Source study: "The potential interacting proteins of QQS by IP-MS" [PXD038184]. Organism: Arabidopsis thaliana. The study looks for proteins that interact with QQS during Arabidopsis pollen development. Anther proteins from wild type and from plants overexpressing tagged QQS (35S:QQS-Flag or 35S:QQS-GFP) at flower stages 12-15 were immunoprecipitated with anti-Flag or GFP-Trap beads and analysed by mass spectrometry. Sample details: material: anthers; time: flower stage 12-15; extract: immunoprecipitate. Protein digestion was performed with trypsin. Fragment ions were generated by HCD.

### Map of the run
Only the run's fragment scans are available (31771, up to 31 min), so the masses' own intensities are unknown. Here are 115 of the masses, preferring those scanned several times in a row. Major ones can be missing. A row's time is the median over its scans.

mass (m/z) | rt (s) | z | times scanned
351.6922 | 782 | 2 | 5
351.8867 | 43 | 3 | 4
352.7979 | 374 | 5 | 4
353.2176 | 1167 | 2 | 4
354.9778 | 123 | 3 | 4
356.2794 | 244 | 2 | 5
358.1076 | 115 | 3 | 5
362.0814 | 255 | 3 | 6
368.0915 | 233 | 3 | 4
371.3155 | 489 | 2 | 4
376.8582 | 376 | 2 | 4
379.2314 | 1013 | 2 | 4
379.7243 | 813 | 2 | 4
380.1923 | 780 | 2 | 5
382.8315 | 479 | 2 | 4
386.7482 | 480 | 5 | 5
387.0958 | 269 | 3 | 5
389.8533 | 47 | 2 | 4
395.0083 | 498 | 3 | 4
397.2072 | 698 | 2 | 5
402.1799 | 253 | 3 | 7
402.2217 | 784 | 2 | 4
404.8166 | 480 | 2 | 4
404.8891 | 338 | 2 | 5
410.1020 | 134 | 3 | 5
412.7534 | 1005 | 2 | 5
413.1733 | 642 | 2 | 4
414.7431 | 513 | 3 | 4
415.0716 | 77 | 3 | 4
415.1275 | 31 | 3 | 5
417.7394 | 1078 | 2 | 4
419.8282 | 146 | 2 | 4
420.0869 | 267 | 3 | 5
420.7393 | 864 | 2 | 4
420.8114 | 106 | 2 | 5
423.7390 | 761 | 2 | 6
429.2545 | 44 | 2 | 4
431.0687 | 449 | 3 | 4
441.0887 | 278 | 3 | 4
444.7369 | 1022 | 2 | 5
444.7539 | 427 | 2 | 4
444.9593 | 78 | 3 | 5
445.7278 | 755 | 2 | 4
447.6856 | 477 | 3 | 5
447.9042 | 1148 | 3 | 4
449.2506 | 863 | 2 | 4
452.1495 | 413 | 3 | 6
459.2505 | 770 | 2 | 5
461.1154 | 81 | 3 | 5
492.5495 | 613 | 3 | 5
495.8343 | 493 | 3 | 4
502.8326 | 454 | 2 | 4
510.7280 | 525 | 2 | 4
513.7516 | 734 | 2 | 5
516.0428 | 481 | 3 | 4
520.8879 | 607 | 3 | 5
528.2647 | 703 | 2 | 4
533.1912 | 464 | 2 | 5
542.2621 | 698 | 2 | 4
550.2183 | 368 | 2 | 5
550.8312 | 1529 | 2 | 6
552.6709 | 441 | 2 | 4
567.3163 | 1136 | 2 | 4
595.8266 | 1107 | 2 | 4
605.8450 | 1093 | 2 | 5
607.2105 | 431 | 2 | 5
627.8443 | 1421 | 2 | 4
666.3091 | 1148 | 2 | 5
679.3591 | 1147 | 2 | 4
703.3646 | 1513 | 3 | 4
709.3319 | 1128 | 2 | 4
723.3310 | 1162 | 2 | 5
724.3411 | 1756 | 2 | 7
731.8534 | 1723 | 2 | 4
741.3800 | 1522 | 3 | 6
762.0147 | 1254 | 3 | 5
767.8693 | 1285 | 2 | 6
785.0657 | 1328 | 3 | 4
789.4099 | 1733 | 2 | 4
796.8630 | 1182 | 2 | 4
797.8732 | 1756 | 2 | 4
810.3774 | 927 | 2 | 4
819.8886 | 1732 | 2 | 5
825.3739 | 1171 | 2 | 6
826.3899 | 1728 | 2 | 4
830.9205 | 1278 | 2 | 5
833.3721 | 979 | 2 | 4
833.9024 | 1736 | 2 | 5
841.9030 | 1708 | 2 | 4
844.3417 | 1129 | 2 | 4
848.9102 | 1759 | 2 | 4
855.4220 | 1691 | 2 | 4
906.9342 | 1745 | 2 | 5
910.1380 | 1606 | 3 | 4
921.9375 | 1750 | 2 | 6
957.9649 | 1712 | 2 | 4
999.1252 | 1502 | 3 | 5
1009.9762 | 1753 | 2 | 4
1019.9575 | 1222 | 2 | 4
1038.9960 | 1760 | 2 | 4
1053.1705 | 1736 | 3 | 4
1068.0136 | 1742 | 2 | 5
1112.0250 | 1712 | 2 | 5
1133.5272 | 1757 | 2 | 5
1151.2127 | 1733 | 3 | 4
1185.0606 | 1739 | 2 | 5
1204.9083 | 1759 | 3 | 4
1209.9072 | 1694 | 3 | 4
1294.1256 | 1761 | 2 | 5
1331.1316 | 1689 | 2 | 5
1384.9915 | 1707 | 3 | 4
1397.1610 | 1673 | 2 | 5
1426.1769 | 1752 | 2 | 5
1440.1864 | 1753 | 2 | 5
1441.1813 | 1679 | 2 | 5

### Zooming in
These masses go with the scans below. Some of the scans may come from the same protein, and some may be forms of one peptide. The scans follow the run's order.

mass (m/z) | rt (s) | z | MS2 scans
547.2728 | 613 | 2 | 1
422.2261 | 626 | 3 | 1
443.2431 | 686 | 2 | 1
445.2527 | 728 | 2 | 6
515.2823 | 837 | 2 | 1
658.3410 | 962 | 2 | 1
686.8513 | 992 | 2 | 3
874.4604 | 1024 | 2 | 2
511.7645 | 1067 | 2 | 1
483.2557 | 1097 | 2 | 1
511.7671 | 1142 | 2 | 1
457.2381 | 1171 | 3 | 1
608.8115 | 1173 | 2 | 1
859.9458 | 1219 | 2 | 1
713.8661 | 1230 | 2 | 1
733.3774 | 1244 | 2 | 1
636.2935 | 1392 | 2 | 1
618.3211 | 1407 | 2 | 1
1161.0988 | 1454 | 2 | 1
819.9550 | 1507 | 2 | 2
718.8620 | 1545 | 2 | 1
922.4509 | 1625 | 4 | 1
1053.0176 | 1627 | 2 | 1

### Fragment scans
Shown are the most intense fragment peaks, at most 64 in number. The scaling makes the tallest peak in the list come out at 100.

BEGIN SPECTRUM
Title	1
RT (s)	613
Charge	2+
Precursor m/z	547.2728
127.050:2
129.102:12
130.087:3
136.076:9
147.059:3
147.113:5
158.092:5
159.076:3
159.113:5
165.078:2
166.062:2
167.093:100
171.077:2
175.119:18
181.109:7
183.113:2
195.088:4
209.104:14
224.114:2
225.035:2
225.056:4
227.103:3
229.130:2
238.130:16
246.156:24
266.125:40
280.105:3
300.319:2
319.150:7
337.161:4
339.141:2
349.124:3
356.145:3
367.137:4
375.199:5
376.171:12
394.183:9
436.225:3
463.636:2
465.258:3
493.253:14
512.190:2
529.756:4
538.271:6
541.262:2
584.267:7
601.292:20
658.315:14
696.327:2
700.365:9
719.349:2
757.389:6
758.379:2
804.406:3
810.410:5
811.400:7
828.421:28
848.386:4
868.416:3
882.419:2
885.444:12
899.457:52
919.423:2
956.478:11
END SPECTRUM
What each peak is: 158.092 y1-17 | 167.093 a1 | 175.119 y1 | 227.103 int(PE) | 229.130 y2-17 | 238.130 a2 | 246.156 y2 | 266.125 b2 | 356.145 int(PEE) | 375.199 y3 | 376.171 b3-18 | 394.183 b3 | 465.258 a4 | 493.253 b4 | 538.271 p-18^2 | 584.267 y5-17 | 601.292 y5 | 700.365 y6 | 719.349 b6 | 810.410 y7-18 | 811.400 y7-17 | 828.421 y7 | 848.386 b7 | 899.457 y8 | 919.423 b8
Potential peptides:
#1 H[Carbamidomethyl]AQVPEEAR - 85%
#2 [Carbamidomethyl]-HAQVPEEAR - 5%
Localization is not certain.

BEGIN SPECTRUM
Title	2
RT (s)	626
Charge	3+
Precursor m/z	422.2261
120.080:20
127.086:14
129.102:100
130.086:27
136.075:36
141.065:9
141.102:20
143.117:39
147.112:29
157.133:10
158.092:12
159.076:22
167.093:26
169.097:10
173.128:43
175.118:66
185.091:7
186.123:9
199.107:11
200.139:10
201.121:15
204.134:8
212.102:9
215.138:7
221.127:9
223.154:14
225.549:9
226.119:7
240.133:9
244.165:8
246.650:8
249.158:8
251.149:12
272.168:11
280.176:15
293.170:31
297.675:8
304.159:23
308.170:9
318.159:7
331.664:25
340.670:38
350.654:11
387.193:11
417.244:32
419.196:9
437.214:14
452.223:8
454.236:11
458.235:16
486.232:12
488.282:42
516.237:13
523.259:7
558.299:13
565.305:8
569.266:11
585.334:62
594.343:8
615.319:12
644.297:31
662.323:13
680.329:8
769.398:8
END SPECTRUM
What each peak is: 158.092 y1-17 | 175.118 y1 | 223.154 a2 | 251.149 b2 | 293.170 y5^2 | 304.159 y2 | 331.664 b5-18^2 | 340.670 b5^2 | 417.244 y3 | 419.196 b3-18 | 437.214 b3 | 488.282 y4 | 565.305 b4 | 585.334 y5 | 662.323 b5-18 | 680.329 b5
Potential peptides:
#1 HIE[Carbamidomethyl]KDPALER - 35%
#2 H[Carbamidomethyl]IEKDPALER - 20%
#3 [Carbamidomethyl]-HIEKDPALER - 15%
Localization is not certain.

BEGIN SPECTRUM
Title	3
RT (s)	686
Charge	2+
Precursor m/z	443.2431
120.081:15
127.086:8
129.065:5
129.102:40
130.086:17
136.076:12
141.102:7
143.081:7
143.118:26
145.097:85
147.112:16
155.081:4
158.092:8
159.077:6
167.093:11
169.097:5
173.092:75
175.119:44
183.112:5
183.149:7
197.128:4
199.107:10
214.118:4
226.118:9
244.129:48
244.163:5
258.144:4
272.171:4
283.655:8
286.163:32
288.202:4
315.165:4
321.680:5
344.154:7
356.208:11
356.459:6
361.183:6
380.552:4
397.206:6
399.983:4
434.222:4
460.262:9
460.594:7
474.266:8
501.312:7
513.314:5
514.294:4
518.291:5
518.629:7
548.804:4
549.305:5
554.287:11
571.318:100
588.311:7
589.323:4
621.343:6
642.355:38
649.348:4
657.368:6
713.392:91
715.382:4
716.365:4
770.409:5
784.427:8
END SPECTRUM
What each peak is: 141.102 int(AP-28) | 143.081 int(AA) | 145.097 a2 | 155.081 b2-18 | 158.092 y1-17 | 169.097 int(AP) | 173.092 b2 | 175.119 y1 | 214.118 int(AAA) | 226.118 b3-18 | 244.129 b3 | 286.163 y4^2 | 315.165 b4 | 321.680 y5^2 | 344.154 y2-17 | 361.183 y2 | 397.206 int(PIE[Carbamidomethyl]) | 474.266 y3 | 554.287 y4-17 | 571.318 y4 | 642.355 y5 | 713.392 y6 | 784.427 y7
Potential peptides:
#1 TAAAPIE[Carbamidomethyl]R - 90%

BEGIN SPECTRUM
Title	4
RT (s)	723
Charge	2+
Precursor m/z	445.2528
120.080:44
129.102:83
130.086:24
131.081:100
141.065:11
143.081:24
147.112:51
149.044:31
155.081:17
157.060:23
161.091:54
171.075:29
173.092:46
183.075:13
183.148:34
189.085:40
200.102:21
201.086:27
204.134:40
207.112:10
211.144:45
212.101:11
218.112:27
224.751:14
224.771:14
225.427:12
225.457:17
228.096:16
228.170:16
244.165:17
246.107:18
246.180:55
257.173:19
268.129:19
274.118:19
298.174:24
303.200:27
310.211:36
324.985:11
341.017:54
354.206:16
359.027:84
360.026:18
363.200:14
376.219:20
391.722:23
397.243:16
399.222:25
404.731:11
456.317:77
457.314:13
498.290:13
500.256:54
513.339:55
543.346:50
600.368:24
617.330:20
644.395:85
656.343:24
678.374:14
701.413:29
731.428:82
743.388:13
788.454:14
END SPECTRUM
What each peak is: 129.102 y1-18 | 130.086 y1-17 | 147.112 y1 | 161.091 a2 | 171.075 b2-18 | 189.085 b2 | 218.112 a3 | 228.096 b3-18 | 244.165 y2 | 246.107 b3 | 644.395 y6 | 701.413 y7 | 743.388 b8 | 788.454 y8
Potential peptides:
#1 TSGIISSPK - 65%

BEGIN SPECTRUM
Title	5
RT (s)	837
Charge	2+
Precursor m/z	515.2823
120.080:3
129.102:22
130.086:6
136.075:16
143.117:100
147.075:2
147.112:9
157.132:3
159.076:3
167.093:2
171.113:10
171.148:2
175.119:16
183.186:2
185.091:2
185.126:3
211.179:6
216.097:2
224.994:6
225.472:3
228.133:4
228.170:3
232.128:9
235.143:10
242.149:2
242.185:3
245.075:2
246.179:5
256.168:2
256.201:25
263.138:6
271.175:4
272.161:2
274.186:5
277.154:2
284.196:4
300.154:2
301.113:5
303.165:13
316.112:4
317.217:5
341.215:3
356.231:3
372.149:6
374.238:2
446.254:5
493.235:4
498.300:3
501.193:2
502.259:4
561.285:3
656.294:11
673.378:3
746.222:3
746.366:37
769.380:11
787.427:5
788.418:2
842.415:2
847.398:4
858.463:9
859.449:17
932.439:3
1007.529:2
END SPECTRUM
What each peak is: 129.102 y1-18 | 130.086 y1-17 | 143.117 a1 | 147.112 y1 | 171.113 b1 | 228.170 y2-18 | 245.075 int(DE) | 246.179 y2 | 256.201 a2 | 284.196 b2 | 300.154 int(EAV) | 301.113 int(GQD) | 316.112 int(DEA) | 317.217 y3 | 341.215 b3 | 446.254 y4 | 561.285 y5 | 746.366 y7 | 842.415 y8-17 | 859.449 y8
Potential peptides:
#1 [Carbamidomethyl]-IIGQDEAVK - 90%

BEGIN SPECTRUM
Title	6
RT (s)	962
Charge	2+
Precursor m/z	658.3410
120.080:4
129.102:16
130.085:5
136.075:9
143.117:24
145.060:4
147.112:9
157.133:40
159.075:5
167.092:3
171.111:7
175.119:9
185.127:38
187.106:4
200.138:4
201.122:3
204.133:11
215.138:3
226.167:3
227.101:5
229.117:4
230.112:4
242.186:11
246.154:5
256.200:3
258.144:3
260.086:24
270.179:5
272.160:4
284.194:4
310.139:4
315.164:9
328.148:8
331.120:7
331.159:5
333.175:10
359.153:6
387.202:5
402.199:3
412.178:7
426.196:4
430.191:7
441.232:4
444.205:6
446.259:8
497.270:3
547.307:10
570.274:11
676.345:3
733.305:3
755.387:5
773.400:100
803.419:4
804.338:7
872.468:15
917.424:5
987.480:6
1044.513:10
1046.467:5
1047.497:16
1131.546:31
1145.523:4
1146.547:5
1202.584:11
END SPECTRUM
What each peak is: 129.102 y1-18 | 130.085 y1-17 | 145.060 int(SG) | 147.112 y1 | 157.133 a2 | 159.075 int(AS) | 185.127 b2 | 187.106 y2-17 | 204.133 y2 | 215.138 int(TI) | 227.101 int(PE) | 260.086 int(SGD) | 272.160 b3 | 310.139 int(PET-18) | 315.164 y3-18 | 328.148 int(PET) | 333.175 y3 | 359.153 int(SGDV) | 387.202 y7^2 | 426.196 b5-18 | 441.232 int(PETI) | 444.205 b5 | 446.259 y4 | 547.307 y5 | 570.274 int(PETIE) | 676.345 y6 | 755.387 y7-18 | 773.400 y7 | 872.468 y8 | 1044.513 y10 | 1131.546 y11 | 1202.584 y12
Potential peptides:
#1 IASGDVPETIEGK - 99%

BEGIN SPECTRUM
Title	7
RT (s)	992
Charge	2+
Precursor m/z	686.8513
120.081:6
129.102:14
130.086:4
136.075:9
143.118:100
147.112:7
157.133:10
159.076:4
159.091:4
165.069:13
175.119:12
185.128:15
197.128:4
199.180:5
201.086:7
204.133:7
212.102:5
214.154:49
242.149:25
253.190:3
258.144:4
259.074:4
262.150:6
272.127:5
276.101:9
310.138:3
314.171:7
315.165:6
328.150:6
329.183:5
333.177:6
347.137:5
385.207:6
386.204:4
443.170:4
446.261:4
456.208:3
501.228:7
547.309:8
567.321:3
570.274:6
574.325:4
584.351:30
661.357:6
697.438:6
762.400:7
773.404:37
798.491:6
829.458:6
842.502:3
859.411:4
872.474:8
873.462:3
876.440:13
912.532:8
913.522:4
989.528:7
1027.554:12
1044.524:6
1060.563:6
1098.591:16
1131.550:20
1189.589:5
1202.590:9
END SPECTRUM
Relative to scan 6, this peptide measures about 57.02 Da heavier. Shared peaks include scan 6's y3, y4, y5, y7, y8, y10, y11 and y12. Moved by the same mass: scan 6's b2 to 242.149, b3 to 329.183, b5 to 501.228.
What each peak is: 129.102 y1-18 | 130.086 y1-17 | 143.118 a1 | 147.112 y1 | 159.076 int(AS) | 197.128 int(VP) | 204.133 y2 | 214.154 a2 | 242.149 b2 | 310.138 int(PET-18) | 315.165 y3-18 | 328.150 int(PET) | 329.183 b3 | 333.177 y3 | 386.204 b4 | 446.261 y4 | 501.228 b5 | 547.309 y5 | 570.274 int(PETIE) | 773.404 y7 | 872.474 y8 | 1044.524 y10 | 1131.550 y11 | 1202.590 y12
Potential peptides:
#1 [Carbamidomethyl]-IASGDVPETIEGK - 90%

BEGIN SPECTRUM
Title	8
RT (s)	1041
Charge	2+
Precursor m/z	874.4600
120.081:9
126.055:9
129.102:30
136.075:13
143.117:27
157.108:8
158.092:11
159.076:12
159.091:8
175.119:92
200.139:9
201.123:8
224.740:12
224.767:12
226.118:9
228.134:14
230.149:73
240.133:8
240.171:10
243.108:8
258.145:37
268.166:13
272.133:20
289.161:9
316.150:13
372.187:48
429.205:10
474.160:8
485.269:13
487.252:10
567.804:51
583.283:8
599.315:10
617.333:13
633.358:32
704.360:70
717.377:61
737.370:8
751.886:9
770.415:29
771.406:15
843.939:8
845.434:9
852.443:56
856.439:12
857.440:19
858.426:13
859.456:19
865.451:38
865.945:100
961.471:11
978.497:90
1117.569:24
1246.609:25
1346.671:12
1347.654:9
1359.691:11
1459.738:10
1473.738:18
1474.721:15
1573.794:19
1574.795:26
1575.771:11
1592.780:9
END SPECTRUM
What each peak is: 136.075 immonium Y | 157.108 y1-18 | 158.092 y1-17 | 175.119 y1 | 200.139 int(LN-28) | 228.134 int(LN) | 230.149 a2 | 240.133 b2-18 | 258.145 b2 | 272.133 y2-17 | 289.161 y2 | 372.187 b3 | 485.269 b4 | 567.804 y9^2 | 617.333 y5 | 737.370 y12-17^2 | 770.415 b6 | 865.451 p-18^2 | 865.945 p-17^2 | 961.471 y8-17 | 978.497 y8 | 1117.569 y9-17 | 1246.609 y10-17 | 1346.671 b11 | 1359.691 y11-17 | 1459.738 b12 | 1473.738 y12-17 | 1573.794 b13 | 1574.795 b13 iso1
Potential peptides:
#1 [Carbamidomethyl]-SLNIERPTYTNLNR - 75%

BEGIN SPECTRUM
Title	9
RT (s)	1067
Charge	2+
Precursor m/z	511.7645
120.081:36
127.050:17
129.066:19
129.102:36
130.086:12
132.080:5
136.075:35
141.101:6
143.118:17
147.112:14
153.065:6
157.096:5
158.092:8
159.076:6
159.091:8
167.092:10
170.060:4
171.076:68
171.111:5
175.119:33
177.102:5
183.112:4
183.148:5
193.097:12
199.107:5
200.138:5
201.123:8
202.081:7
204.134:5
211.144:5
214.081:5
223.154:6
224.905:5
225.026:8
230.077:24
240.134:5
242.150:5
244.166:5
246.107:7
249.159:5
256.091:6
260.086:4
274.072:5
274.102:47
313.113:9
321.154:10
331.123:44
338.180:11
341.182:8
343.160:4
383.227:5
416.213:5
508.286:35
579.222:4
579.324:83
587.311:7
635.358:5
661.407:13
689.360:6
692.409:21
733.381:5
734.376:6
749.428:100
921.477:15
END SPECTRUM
What each peak is: 129.066 int(AG) | 136.075 immonium Y | 143.118 int(GI-28) | 158.092 y1-17 | 171.111 int(GI) | 175.119 y1 | 202.081 int(D[Carbamidomethyl]G-28) | 230.077 int(D[Carbamidomethyl]G) | 242.150 int(GIA) | 246.107 a2 | 256.091 b2-18 | 274.102 b2 | 313.113 b3-18 | 321.154 y2-17 | 331.123 b3 | 338.180 y2 | 343.160 int(D[Carbamidomethyl]GI) | 508.286 y4 | 579.324 y5 | 692.409 y6 | 749.428 y7 | 921.477 y8
Potential peptides:
#1 TD[Carbamidomethyl]GIAGLYR - 75%
#2 [Carbamidomethyl]-TDGIAGLYR - 15%
Localization is not certain.

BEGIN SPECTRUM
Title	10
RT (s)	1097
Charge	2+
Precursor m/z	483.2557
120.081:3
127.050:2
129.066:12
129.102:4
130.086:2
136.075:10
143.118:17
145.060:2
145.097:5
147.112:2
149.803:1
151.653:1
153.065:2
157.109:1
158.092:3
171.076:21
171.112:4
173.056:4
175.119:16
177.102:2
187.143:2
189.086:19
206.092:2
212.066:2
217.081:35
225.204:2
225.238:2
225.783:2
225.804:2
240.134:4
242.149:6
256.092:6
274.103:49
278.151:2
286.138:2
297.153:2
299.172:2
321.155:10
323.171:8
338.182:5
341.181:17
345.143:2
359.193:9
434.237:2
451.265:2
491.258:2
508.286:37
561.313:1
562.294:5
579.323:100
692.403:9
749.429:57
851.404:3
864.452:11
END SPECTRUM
What each peak is: 129.066 int(AG) | 136.075 immonium Y | 143.118 int(GI-28) | 145.060 int(DG-28) | 157.109 y1-18 | 158.092 y1-17 | 171.112 int(GI) | 173.056 int(DG) | 175.119 y1 | 189.086 a2 | 217.081 b2 | 242.149 int(GIA) | 256.092 b3-18 | 274.103 b3 | 286.138 int(DGI) | 299.172 int(GIAG) | 321.155 y2-17 | 338.182 y2 | 434.237 y3-17 | 451.265 y3 | 491.258 y4-17 | 508.286 y4 | 562.294 y5-17 | 579.323 y5 | 692.403 y6 | 749.429 y7 | 864.452 y8
Potential peptides:
#1 TDGIAGLYR - 99%

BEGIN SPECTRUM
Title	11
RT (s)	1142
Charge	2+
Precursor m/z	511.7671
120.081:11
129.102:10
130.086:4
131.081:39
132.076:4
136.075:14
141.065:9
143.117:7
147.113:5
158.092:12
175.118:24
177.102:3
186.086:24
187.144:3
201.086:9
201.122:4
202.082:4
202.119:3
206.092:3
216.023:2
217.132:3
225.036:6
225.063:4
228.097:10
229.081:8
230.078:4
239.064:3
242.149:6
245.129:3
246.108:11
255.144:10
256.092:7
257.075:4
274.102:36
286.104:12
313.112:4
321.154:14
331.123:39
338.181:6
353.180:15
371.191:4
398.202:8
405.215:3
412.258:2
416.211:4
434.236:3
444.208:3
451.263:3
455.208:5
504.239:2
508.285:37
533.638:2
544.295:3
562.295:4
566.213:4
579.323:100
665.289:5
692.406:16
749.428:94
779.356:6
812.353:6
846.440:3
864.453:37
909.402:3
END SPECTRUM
Against scan 10, the neutral mass is about 57.02 Da heavier. The peaks in common include that scan's y1, y2, y3, y4, y5, y6, y7 and y8. Moved by the same mass: scan 10's b2 to 274.102, b3 to 331.123.
What each peak is: 131.081 a1 | 136.075 immonium Y | 158.092 y1-17 | 175.118 y1 | 242.149 int(GIA) | 246.108 a2 | 256.092 b2-18 | 274.102 b2 | 313.112 b3-18 | 321.154 y2-17 | 331.123 b3 | 338.181 y2 | 416.211 a4 | 434.236 y3-17 | 444.208 b4 | 451.263 y3 | 508.285 y4 | 562.295 y5-17 | 579.323 y5 | 692.406 y6 | 749.428 y7 | 846.440 y8-18 | 864.453 y8
Potential peptides:
#1 [Carbamidomethyl]-TDGIAGLYR - 85%

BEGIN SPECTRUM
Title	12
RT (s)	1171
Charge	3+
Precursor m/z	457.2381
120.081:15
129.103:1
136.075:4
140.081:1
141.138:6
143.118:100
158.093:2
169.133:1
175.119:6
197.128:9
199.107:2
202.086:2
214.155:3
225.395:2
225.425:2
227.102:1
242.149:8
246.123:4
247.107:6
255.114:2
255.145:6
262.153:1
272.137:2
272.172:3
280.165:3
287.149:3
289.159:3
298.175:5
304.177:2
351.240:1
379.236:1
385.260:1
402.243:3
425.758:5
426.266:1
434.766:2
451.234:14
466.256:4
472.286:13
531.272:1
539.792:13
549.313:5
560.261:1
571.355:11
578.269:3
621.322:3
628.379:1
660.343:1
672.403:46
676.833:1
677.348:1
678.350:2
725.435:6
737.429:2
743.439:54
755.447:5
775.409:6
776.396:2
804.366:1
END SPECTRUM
What each peak is: 120.081 immonium F | 136.075 immonium Y | 158.093 y1-17 | 175.119 y1 | 272.137 y2-17 | 289.159 y2 | 402.243 y3 | 451.234 p-18^3 | 466.256 y7^2 | 531.272 y8-17^2 | 539.792 y8^2 | 549.313 y4 | 578.269 b4-17 | 621.322 y9^2 | 660.343 y5-18 | 678.350 y5 | 775.409 y6 | 804.366 b6-17
Potential peptides:
#1 QYFRPEFLNR - 99%

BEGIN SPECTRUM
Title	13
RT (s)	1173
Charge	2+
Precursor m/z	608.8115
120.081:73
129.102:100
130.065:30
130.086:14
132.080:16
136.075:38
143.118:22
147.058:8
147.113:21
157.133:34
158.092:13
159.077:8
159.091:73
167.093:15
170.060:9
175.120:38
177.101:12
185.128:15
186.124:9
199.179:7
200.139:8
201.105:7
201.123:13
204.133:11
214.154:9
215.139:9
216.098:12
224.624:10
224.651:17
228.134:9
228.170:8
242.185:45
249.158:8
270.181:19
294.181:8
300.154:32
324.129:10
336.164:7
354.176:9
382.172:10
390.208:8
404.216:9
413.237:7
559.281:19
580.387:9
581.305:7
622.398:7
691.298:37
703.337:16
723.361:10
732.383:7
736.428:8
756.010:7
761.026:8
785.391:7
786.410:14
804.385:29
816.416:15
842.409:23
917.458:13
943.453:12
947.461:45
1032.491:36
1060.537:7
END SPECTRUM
What each peak is: 157.133 a2 | 158.092 y1-17 | 175.120 y1 | 185.128 b2 | 216.098 int(AGS) | 300.154 b3 | 390.208 y4 | 413.237 b4 | 691.298 y6 | 804.385 y7 | 917.458 y8 | 1032.491 y9
Potential peptides:
#1 AIDLID[Carbamidomethyl]EAGSR - 40%
#2 AIDLIDE[Carbamidomethyl]AGSR - 35%
Localization is not certain.

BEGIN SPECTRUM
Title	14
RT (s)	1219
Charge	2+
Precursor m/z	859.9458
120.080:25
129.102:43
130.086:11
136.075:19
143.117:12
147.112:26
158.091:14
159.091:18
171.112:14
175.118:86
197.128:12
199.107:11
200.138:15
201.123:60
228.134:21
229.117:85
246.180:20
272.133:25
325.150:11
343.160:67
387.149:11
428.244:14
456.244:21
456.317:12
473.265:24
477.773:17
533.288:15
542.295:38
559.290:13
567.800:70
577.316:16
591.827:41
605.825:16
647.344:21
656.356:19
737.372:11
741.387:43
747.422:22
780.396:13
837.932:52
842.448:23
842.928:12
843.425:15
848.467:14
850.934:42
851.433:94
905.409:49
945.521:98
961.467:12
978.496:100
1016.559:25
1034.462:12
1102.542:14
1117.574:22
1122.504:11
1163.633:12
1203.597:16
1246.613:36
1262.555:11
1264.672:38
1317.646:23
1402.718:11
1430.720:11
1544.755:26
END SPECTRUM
What each peak is: 136.075 immonium Y | 158.091 y1-17 | 171.112 int(PT-28) | 175.118 y1 | 199.107 int(PT) | 200.138 int(LN-28) | 201.123 a2 | 228.134 int(LN) | 229.117 b2 | 272.133 y2-17 | 325.150 b3-18 | 343.160 b3 | 456.244 b4 | 559.290 y9-17^2 | 567.800 y9^2 | 737.372 y12-17^2 | 741.387 b6 | 780.396 y6 | 850.934 p-18^2 | 851.433 p-17^2 | 961.467 y8-17 | 978.496 y8 | 1102.542 b9 | 1117.574 y9-17 | 1203.597 b10 | 1246.613 y10-17 | 1317.646 b11 | 1402.718 a12 | 1430.720 b12 | 1544.755 b13
Potential peptides:
#1 [Formyl]-SLNIERPTYTNLNR - 65%
#2 S[Formyl]LNIERPTYTNLNR - 15%
Localization is not certain.

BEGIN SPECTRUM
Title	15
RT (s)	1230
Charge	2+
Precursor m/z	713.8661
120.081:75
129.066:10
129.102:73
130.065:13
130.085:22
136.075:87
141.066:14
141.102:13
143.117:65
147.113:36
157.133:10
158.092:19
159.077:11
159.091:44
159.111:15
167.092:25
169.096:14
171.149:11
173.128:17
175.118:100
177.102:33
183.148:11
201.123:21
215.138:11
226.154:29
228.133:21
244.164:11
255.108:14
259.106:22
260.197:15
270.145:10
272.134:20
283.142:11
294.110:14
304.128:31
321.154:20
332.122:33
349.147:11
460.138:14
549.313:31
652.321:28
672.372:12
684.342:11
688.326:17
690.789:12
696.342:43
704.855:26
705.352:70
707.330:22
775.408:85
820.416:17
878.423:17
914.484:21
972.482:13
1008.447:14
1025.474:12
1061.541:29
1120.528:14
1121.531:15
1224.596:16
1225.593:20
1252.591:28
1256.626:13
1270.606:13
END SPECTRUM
What each peak is: 120.081 immonium F | 136.075 immonium Y | 158.092 a1 | 175.118 y1 | 228.133 int(LN) | 272.134 y2-17 | 321.154 a2 | 332.122 b2-17 | 349.147 b2 | 549.313 y4 | 652.321 b4 | 704.855 p-18^2 | 705.352 p-17^2 | 775.408 y6 | 878.423 b6 | 914.484 y7-17 | 1008.447 b7-17 | 1025.474 b7 | 1061.541 y8-17 | 1121.531 b8-17 | 1224.596 y9-17 | 1225.593 y9-17 iso1 | 1252.591 b9
Potential peptides:
#1 [Carbamidomethyl]-QYFRPEFLNR - 45%

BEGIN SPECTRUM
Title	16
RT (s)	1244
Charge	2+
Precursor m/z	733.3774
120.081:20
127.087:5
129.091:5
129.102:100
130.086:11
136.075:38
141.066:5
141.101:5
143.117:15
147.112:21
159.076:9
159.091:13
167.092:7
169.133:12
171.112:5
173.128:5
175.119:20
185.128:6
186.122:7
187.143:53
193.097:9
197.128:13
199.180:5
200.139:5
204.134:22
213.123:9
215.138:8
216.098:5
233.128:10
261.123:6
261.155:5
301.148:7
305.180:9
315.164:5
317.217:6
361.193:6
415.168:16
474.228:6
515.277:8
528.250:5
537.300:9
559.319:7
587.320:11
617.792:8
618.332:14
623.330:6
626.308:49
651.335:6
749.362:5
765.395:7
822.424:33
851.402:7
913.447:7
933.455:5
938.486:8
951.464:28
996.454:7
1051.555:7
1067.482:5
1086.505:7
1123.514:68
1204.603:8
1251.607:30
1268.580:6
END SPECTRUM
What each peak is: 120.081 immonium F | 159.091 immonium W | 175.119 y1 | 187.143 a2 | 197.128 b2-18 | 215.138 b2 | 301.148 int(KD[Carbamidomethyl]) | 361.193 y2 | 515.277 b4 | 617.792 y10-17^2 | 618.332 y5 | 626.308 y10^2 | 765.395 y6 | 822.424 y7 | 933.455 y8-18 | 951.464 y8 | 1123.514 y9 | 1251.607 y10
Potential peptides:
#1 TIKD[Carbamidomethyl]EGFGSLWR - 75%

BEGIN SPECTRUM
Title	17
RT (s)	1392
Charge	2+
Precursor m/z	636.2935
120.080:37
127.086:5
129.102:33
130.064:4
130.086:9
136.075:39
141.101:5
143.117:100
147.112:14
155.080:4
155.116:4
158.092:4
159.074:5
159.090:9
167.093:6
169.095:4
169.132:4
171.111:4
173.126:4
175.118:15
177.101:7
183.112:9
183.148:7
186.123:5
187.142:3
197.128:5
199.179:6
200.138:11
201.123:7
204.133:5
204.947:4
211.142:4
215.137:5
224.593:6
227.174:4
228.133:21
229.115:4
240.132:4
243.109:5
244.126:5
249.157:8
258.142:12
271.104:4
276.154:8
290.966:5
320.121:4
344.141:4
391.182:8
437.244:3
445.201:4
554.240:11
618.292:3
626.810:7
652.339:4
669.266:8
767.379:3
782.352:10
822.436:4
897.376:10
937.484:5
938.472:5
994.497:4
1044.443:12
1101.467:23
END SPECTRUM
What each peak is: 120.080 immonium F | 129.102 y1-18 | 130.086 y1-17 | 136.075 immonium Y | 143.117 a1 | 147.112 y1 | 171.111 b1 | 200.138 a2 | 201.123 int(DL-28) | 228.133 b2 | 229.115 int(DL) | 258.142 y2-18 | 276.154 y2 | 320.121 int(GFD) | 344.141 int(DLD) | 391.182 y3 | 554.240 y4 | 669.266 y5 | 782.352 y6 | 897.376 y7 | 1044.443 y8 | 1101.467 y9
Potential peptides:
#1 [Carbamidomethyl]-IGFDLDYDEK - 85%

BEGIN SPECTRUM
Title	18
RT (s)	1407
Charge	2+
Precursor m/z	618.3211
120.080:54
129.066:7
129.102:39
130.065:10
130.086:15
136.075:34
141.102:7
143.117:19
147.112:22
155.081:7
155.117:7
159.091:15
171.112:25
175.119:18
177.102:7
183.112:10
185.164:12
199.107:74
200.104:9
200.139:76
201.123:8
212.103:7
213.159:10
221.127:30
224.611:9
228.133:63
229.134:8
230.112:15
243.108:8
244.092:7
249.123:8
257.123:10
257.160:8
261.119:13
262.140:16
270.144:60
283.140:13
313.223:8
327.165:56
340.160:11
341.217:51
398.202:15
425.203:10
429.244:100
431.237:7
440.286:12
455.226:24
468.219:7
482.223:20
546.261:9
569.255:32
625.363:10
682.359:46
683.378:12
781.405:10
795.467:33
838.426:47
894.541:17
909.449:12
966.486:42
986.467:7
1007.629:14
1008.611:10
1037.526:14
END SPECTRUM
What each peak is: 129.102 y1-18 | 130.086 y1-17 | 136.075 immonium Y | 147.112 y1 | 171.112 a2 | 199.107 b2 | 200.104 int(AGA) | 228.133 int(VAG) | 257.123 int(AGAG) | 262.140 y2 | 270.144 b3 | 327.165 b4 | 341.217 int(AGVL) | 398.202 b5 | 425.203 y3 | 455.226 b6 | 482.223 y4 | 569.255 y5 | 781.405 y7 | 838.426 y8 | 966.486 y10 | 1037.526 y11
Potential peptides:
#1 [Formyl]-AVAGAGVLSGYDK - 90%

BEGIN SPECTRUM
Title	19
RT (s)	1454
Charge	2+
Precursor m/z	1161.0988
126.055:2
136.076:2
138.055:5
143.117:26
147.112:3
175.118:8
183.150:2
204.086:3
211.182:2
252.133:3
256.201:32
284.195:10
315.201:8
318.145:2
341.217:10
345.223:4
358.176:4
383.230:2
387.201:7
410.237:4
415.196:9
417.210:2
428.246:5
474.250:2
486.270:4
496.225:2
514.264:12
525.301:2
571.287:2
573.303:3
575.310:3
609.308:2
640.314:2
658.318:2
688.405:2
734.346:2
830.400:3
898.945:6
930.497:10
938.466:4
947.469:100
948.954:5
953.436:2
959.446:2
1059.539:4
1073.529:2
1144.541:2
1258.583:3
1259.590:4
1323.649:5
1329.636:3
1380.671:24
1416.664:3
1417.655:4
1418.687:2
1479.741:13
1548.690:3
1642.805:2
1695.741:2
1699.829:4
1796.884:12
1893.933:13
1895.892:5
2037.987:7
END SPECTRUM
What each peak is: 136.076 immonium Y | 143.117 a1 | 175.118 y1 | 252.133 int(PPG) | 256.201 a2 | 284.195 b2 | 318.145 int(PGY) | 341.217 b3 | 345.223 y3 | 410.237 b4-18 | 415.196 int(PPGY) | 417.210 int(PGYV) | 428.246 b4 | 514.264 int(PPGYV) | 525.301 b5 | 571.287 int(PPGYVG) | 575.310 y5 | 898.945 y17^2 | 930.497 y9 | 938.466 y18-18^2 | 947.469 y18^2 | 1059.539 y10 | 1323.649 y12 | 1380.671 y13 | 1479.741 y14 | 1642.805 y15 | 1699.829 y16 | 1796.884 y17 | 1893.933 y18 | 2037.987 y20
Potential peptides:
#1 [Carbamidomethyl]-LIGSPPGYVGYTEGGQLTEAVR - 65%

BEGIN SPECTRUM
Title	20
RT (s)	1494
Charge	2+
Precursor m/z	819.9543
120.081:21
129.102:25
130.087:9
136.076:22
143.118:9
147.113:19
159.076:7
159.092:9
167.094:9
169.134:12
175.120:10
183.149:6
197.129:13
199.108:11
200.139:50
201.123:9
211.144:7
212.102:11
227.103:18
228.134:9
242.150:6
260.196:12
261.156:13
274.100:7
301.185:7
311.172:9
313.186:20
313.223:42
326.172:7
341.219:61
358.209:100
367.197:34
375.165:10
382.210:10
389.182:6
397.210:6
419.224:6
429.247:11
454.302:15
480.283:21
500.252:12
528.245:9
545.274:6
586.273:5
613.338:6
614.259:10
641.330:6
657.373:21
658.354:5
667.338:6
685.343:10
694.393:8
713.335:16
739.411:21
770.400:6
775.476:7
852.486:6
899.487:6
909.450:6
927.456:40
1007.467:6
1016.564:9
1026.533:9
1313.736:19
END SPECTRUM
What each peak is: 129.102 y1-18 | 130.087 y1-17 | 147.113 y1 | 169.134 a2 | 197.129 b2 | 260.196 y2 | 326.172 b3 | 657.373 y11^2 | 1007.467 b9-18 | 1016.564 y8 | 1313.736 y11
Potential peptides:
#1 VPEPTVD[Carbamidomethyl]ETIQILK - 20%
#2 VPEPTVDE[Carbamidomethyl]TIQILK - 20%
Localization is not certain.

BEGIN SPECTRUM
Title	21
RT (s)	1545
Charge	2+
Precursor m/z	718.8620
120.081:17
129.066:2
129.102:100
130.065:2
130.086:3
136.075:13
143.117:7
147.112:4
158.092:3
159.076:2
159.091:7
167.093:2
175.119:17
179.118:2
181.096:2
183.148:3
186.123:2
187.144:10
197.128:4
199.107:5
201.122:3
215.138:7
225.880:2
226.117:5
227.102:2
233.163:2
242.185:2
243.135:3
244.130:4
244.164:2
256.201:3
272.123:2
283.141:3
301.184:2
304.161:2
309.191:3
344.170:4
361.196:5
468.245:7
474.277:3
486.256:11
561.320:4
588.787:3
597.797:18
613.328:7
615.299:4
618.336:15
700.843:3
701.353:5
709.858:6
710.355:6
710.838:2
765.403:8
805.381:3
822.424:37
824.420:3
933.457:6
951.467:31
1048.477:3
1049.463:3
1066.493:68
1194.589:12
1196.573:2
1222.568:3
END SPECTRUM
What each peak is: 120.081 immonium F | 158.092 y1-17 | 159.091 immonium W | 175.119 y1 | 201.122 int(SL) | 215.138 a2 | 242.185 int(IK) | 243.135 b2 | 244.130 int(KD) | 344.170 y2-17 | 361.196 y2 | 468.245 b4-18 | 474.277 y3 | 486.256 b4 | 588.787 y10-18^2 | 597.797 y10^2 | 615.299 b5 | 618.336 y5 | 709.858 p-18^2 | 710.355 p-17^2 | 765.403 y6 | 822.424 y7 | 933.457 y8-18 | 951.467 y8 | 1048.477 y9-18 | 1049.463 y9-17 | 1066.493 y9 | 1194.589 y10
Potential peptides:
#1 [Formyl]-TIKDEGFGSLWR - 85%

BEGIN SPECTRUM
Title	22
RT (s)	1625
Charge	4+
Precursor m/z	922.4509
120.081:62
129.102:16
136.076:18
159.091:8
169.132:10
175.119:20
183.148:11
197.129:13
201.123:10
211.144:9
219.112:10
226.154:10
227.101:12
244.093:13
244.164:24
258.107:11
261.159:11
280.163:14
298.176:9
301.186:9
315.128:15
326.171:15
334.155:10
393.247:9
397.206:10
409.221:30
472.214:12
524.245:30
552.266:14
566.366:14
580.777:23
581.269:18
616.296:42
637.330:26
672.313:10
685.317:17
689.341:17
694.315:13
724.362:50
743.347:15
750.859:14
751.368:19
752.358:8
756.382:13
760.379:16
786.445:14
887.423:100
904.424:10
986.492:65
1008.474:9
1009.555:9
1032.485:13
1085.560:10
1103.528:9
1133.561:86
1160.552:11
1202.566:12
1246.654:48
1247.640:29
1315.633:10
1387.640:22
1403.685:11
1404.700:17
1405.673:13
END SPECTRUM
What each peak is: 120.081 immonium F | 136.076 immonium Y | 159.091 immonium W | 175.119 y1 | 201.123 int(SL) | 219.112 int(FA) | 244.093 int(AGN[Deamidated]) | 261.159 int(LF) | 334.155 int(WF) | 409.221 y3 | 524.245 y4 | 637.330 y5 | 724.362 y6 | 887.423 y7 | 986.492 y8 | 1133.561 y9 | 1246.654 y10
Potential peptides:
#1 DRDGYWKWFAGN[Deamidated]LASGGAAGASSLLFVYSLDYAR isolated at M+1 - 45%
#2 DRDGYWKWFAGNLASGGAAGASSLLFVYSLDYAR isolated at M+2 - 45%
Deamidation and a 13C precursor both add about 1 Da.

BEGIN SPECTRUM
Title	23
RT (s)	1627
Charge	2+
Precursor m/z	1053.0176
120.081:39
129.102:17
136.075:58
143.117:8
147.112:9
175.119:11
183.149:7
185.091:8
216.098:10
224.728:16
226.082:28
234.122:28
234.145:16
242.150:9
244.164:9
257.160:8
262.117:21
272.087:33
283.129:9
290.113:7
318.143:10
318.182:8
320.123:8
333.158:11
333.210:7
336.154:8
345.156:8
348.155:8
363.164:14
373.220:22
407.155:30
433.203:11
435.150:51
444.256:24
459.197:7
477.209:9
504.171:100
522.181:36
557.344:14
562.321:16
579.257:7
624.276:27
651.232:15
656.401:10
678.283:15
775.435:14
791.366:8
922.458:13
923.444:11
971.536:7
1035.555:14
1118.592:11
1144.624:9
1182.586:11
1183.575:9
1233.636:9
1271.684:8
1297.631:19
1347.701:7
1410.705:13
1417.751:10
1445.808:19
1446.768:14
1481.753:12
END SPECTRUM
What each peak is: 120.081 immonium F | 129.102 y1-18 | 147.112 y1 | 234.122 a2 | 234.145 y2 | 242.150 int(AAV) | 262.117 b2 | 333.210 y3 | 345.156 b3-18 | 363.164 b3 | 459.197 b4-18 | 477.209 b4 | 562.321 y6 | 624.276 b5 | 678.283 b6-17 | 775.435 y9 | 791.366 b7-17 | 922.458 y10 | 923.444 b8 | 1035.555 y11 | 1183.575 b10 | 1233.636 y13-64 | 1297.631 y13 | 1410.705 y14 | 1481.753 y15
Potential peptides:
#1 [Carbamidomethyl]-GFTNFALDFLM[Oxidation]GGVSAAVSK - 65%

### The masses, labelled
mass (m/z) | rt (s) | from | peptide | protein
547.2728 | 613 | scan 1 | H[Carbamidomethyl]AQVPEEAR (site uncertain) | CLPC1
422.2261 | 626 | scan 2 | HIE[Carbamidomethyl]KDPALER (only a guess) | CLPC1 (or a close relative), if the peptide is right
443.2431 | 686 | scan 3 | TAAAPIE[Carbamidomethyl]R | AAC1 (or a close relative)
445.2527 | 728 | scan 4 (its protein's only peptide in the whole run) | TSGIISSPK (uncertain) | F16M22.4, if the peptide is right (rests on one peptide)
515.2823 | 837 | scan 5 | [Carbamidomethyl]-IIGQDEAVK | CLPC1
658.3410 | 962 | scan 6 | IASGDVPETIEGK | CLPC1 (or a close relative)
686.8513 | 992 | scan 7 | [Carbamidomethyl]-IASGDVPETIEGK | CLPC1 (or a close relative)
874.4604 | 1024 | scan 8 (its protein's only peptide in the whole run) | [Carbamidomethyl]-SLNIERPTYTNLNR (uncertain) | TUBA6, if the peptide is right (rests on one peptide)
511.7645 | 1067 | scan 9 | TD[Carbamidomethyl]GIAGLYR (site uncertain) | AAC1
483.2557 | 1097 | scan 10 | TDGIAGLYR | AAC1
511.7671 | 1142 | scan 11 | [Carbamidomethyl]-TDGIAGLYR | AAC1
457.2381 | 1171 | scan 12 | QYFRPEFLNR | CLPC1 (or a close relative)
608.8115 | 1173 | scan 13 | AIDLID[Carbamidomethyl]EAGSR (only a guess) | CLPC1 (or a close relative), if the peptide is right
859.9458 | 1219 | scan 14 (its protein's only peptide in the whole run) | [Formyl]-SLNIERPTYTNLNR (uncertain) | TUBA6, if the peptide is right (rests on one peptide)
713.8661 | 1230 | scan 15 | [Carbamidomethyl]-QYFRPEFLNR (only a guess) | CLPC1 (or a close relative), if the peptide is right
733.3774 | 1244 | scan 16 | TIKD[Carbamidomethyl]EGFGSLWR (uncertain) | AAC1, if the peptide is right
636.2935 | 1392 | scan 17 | [Carbamidomethyl]-IGFDLDYDEK | CLPC1
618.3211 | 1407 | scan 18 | [Formyl]-AVAGAGVLSGYDK | AAC1
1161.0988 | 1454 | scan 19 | [Carbamidomethyl]-LIGSPPGYVGYTEGGQLTEAVR (uncertain) | CLPC1 (or a close relative), if the peptide is right
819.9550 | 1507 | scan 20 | VPEPTVD[Carbamidomethyl]ETIQILK (only a guess) | CLPC1, if the peptide is right
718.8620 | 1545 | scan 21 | [Formyl]-TIKDEGFGSLWR | AAC1
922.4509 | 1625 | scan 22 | DRDGYWKWFAGN[Deamidated]LASGGAAGASSLLFVYSLDYAR isolated at M+1 (uncertain) | AAC1
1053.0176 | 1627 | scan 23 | [Carbamidomethyl]-GFTNFALDFLM[Oxidation]GGVSAAVSK (uncertain) | AAC1, if the peptide is right

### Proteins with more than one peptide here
- Scans 1, 5, 6, 7, 12 and 17: 5 peptides of Chaperone protein ClpC1, chloroplastic (CLPC1, Q9FI56). These scans cover residues 319-331, 500-508, 610-618, 772-781 and 798-807 of its 929 residues. 2 of the peptides could also come from a close relative. Scans 2, 13, 15, 19 and 20 may belong here too.
- Scans 3, 9, 10, 11, 18, 21 and 22: 5 peptides of ADP,ATP carrier protein 1, mitochondrial (AAC1, P31167). These scans cover residues 96-103, 134-145, 177-210, 242-250 and 354-366 of its 381 residues. 1 of the peptides could also come from a close relative. Scans 16 and 23 may belong here too.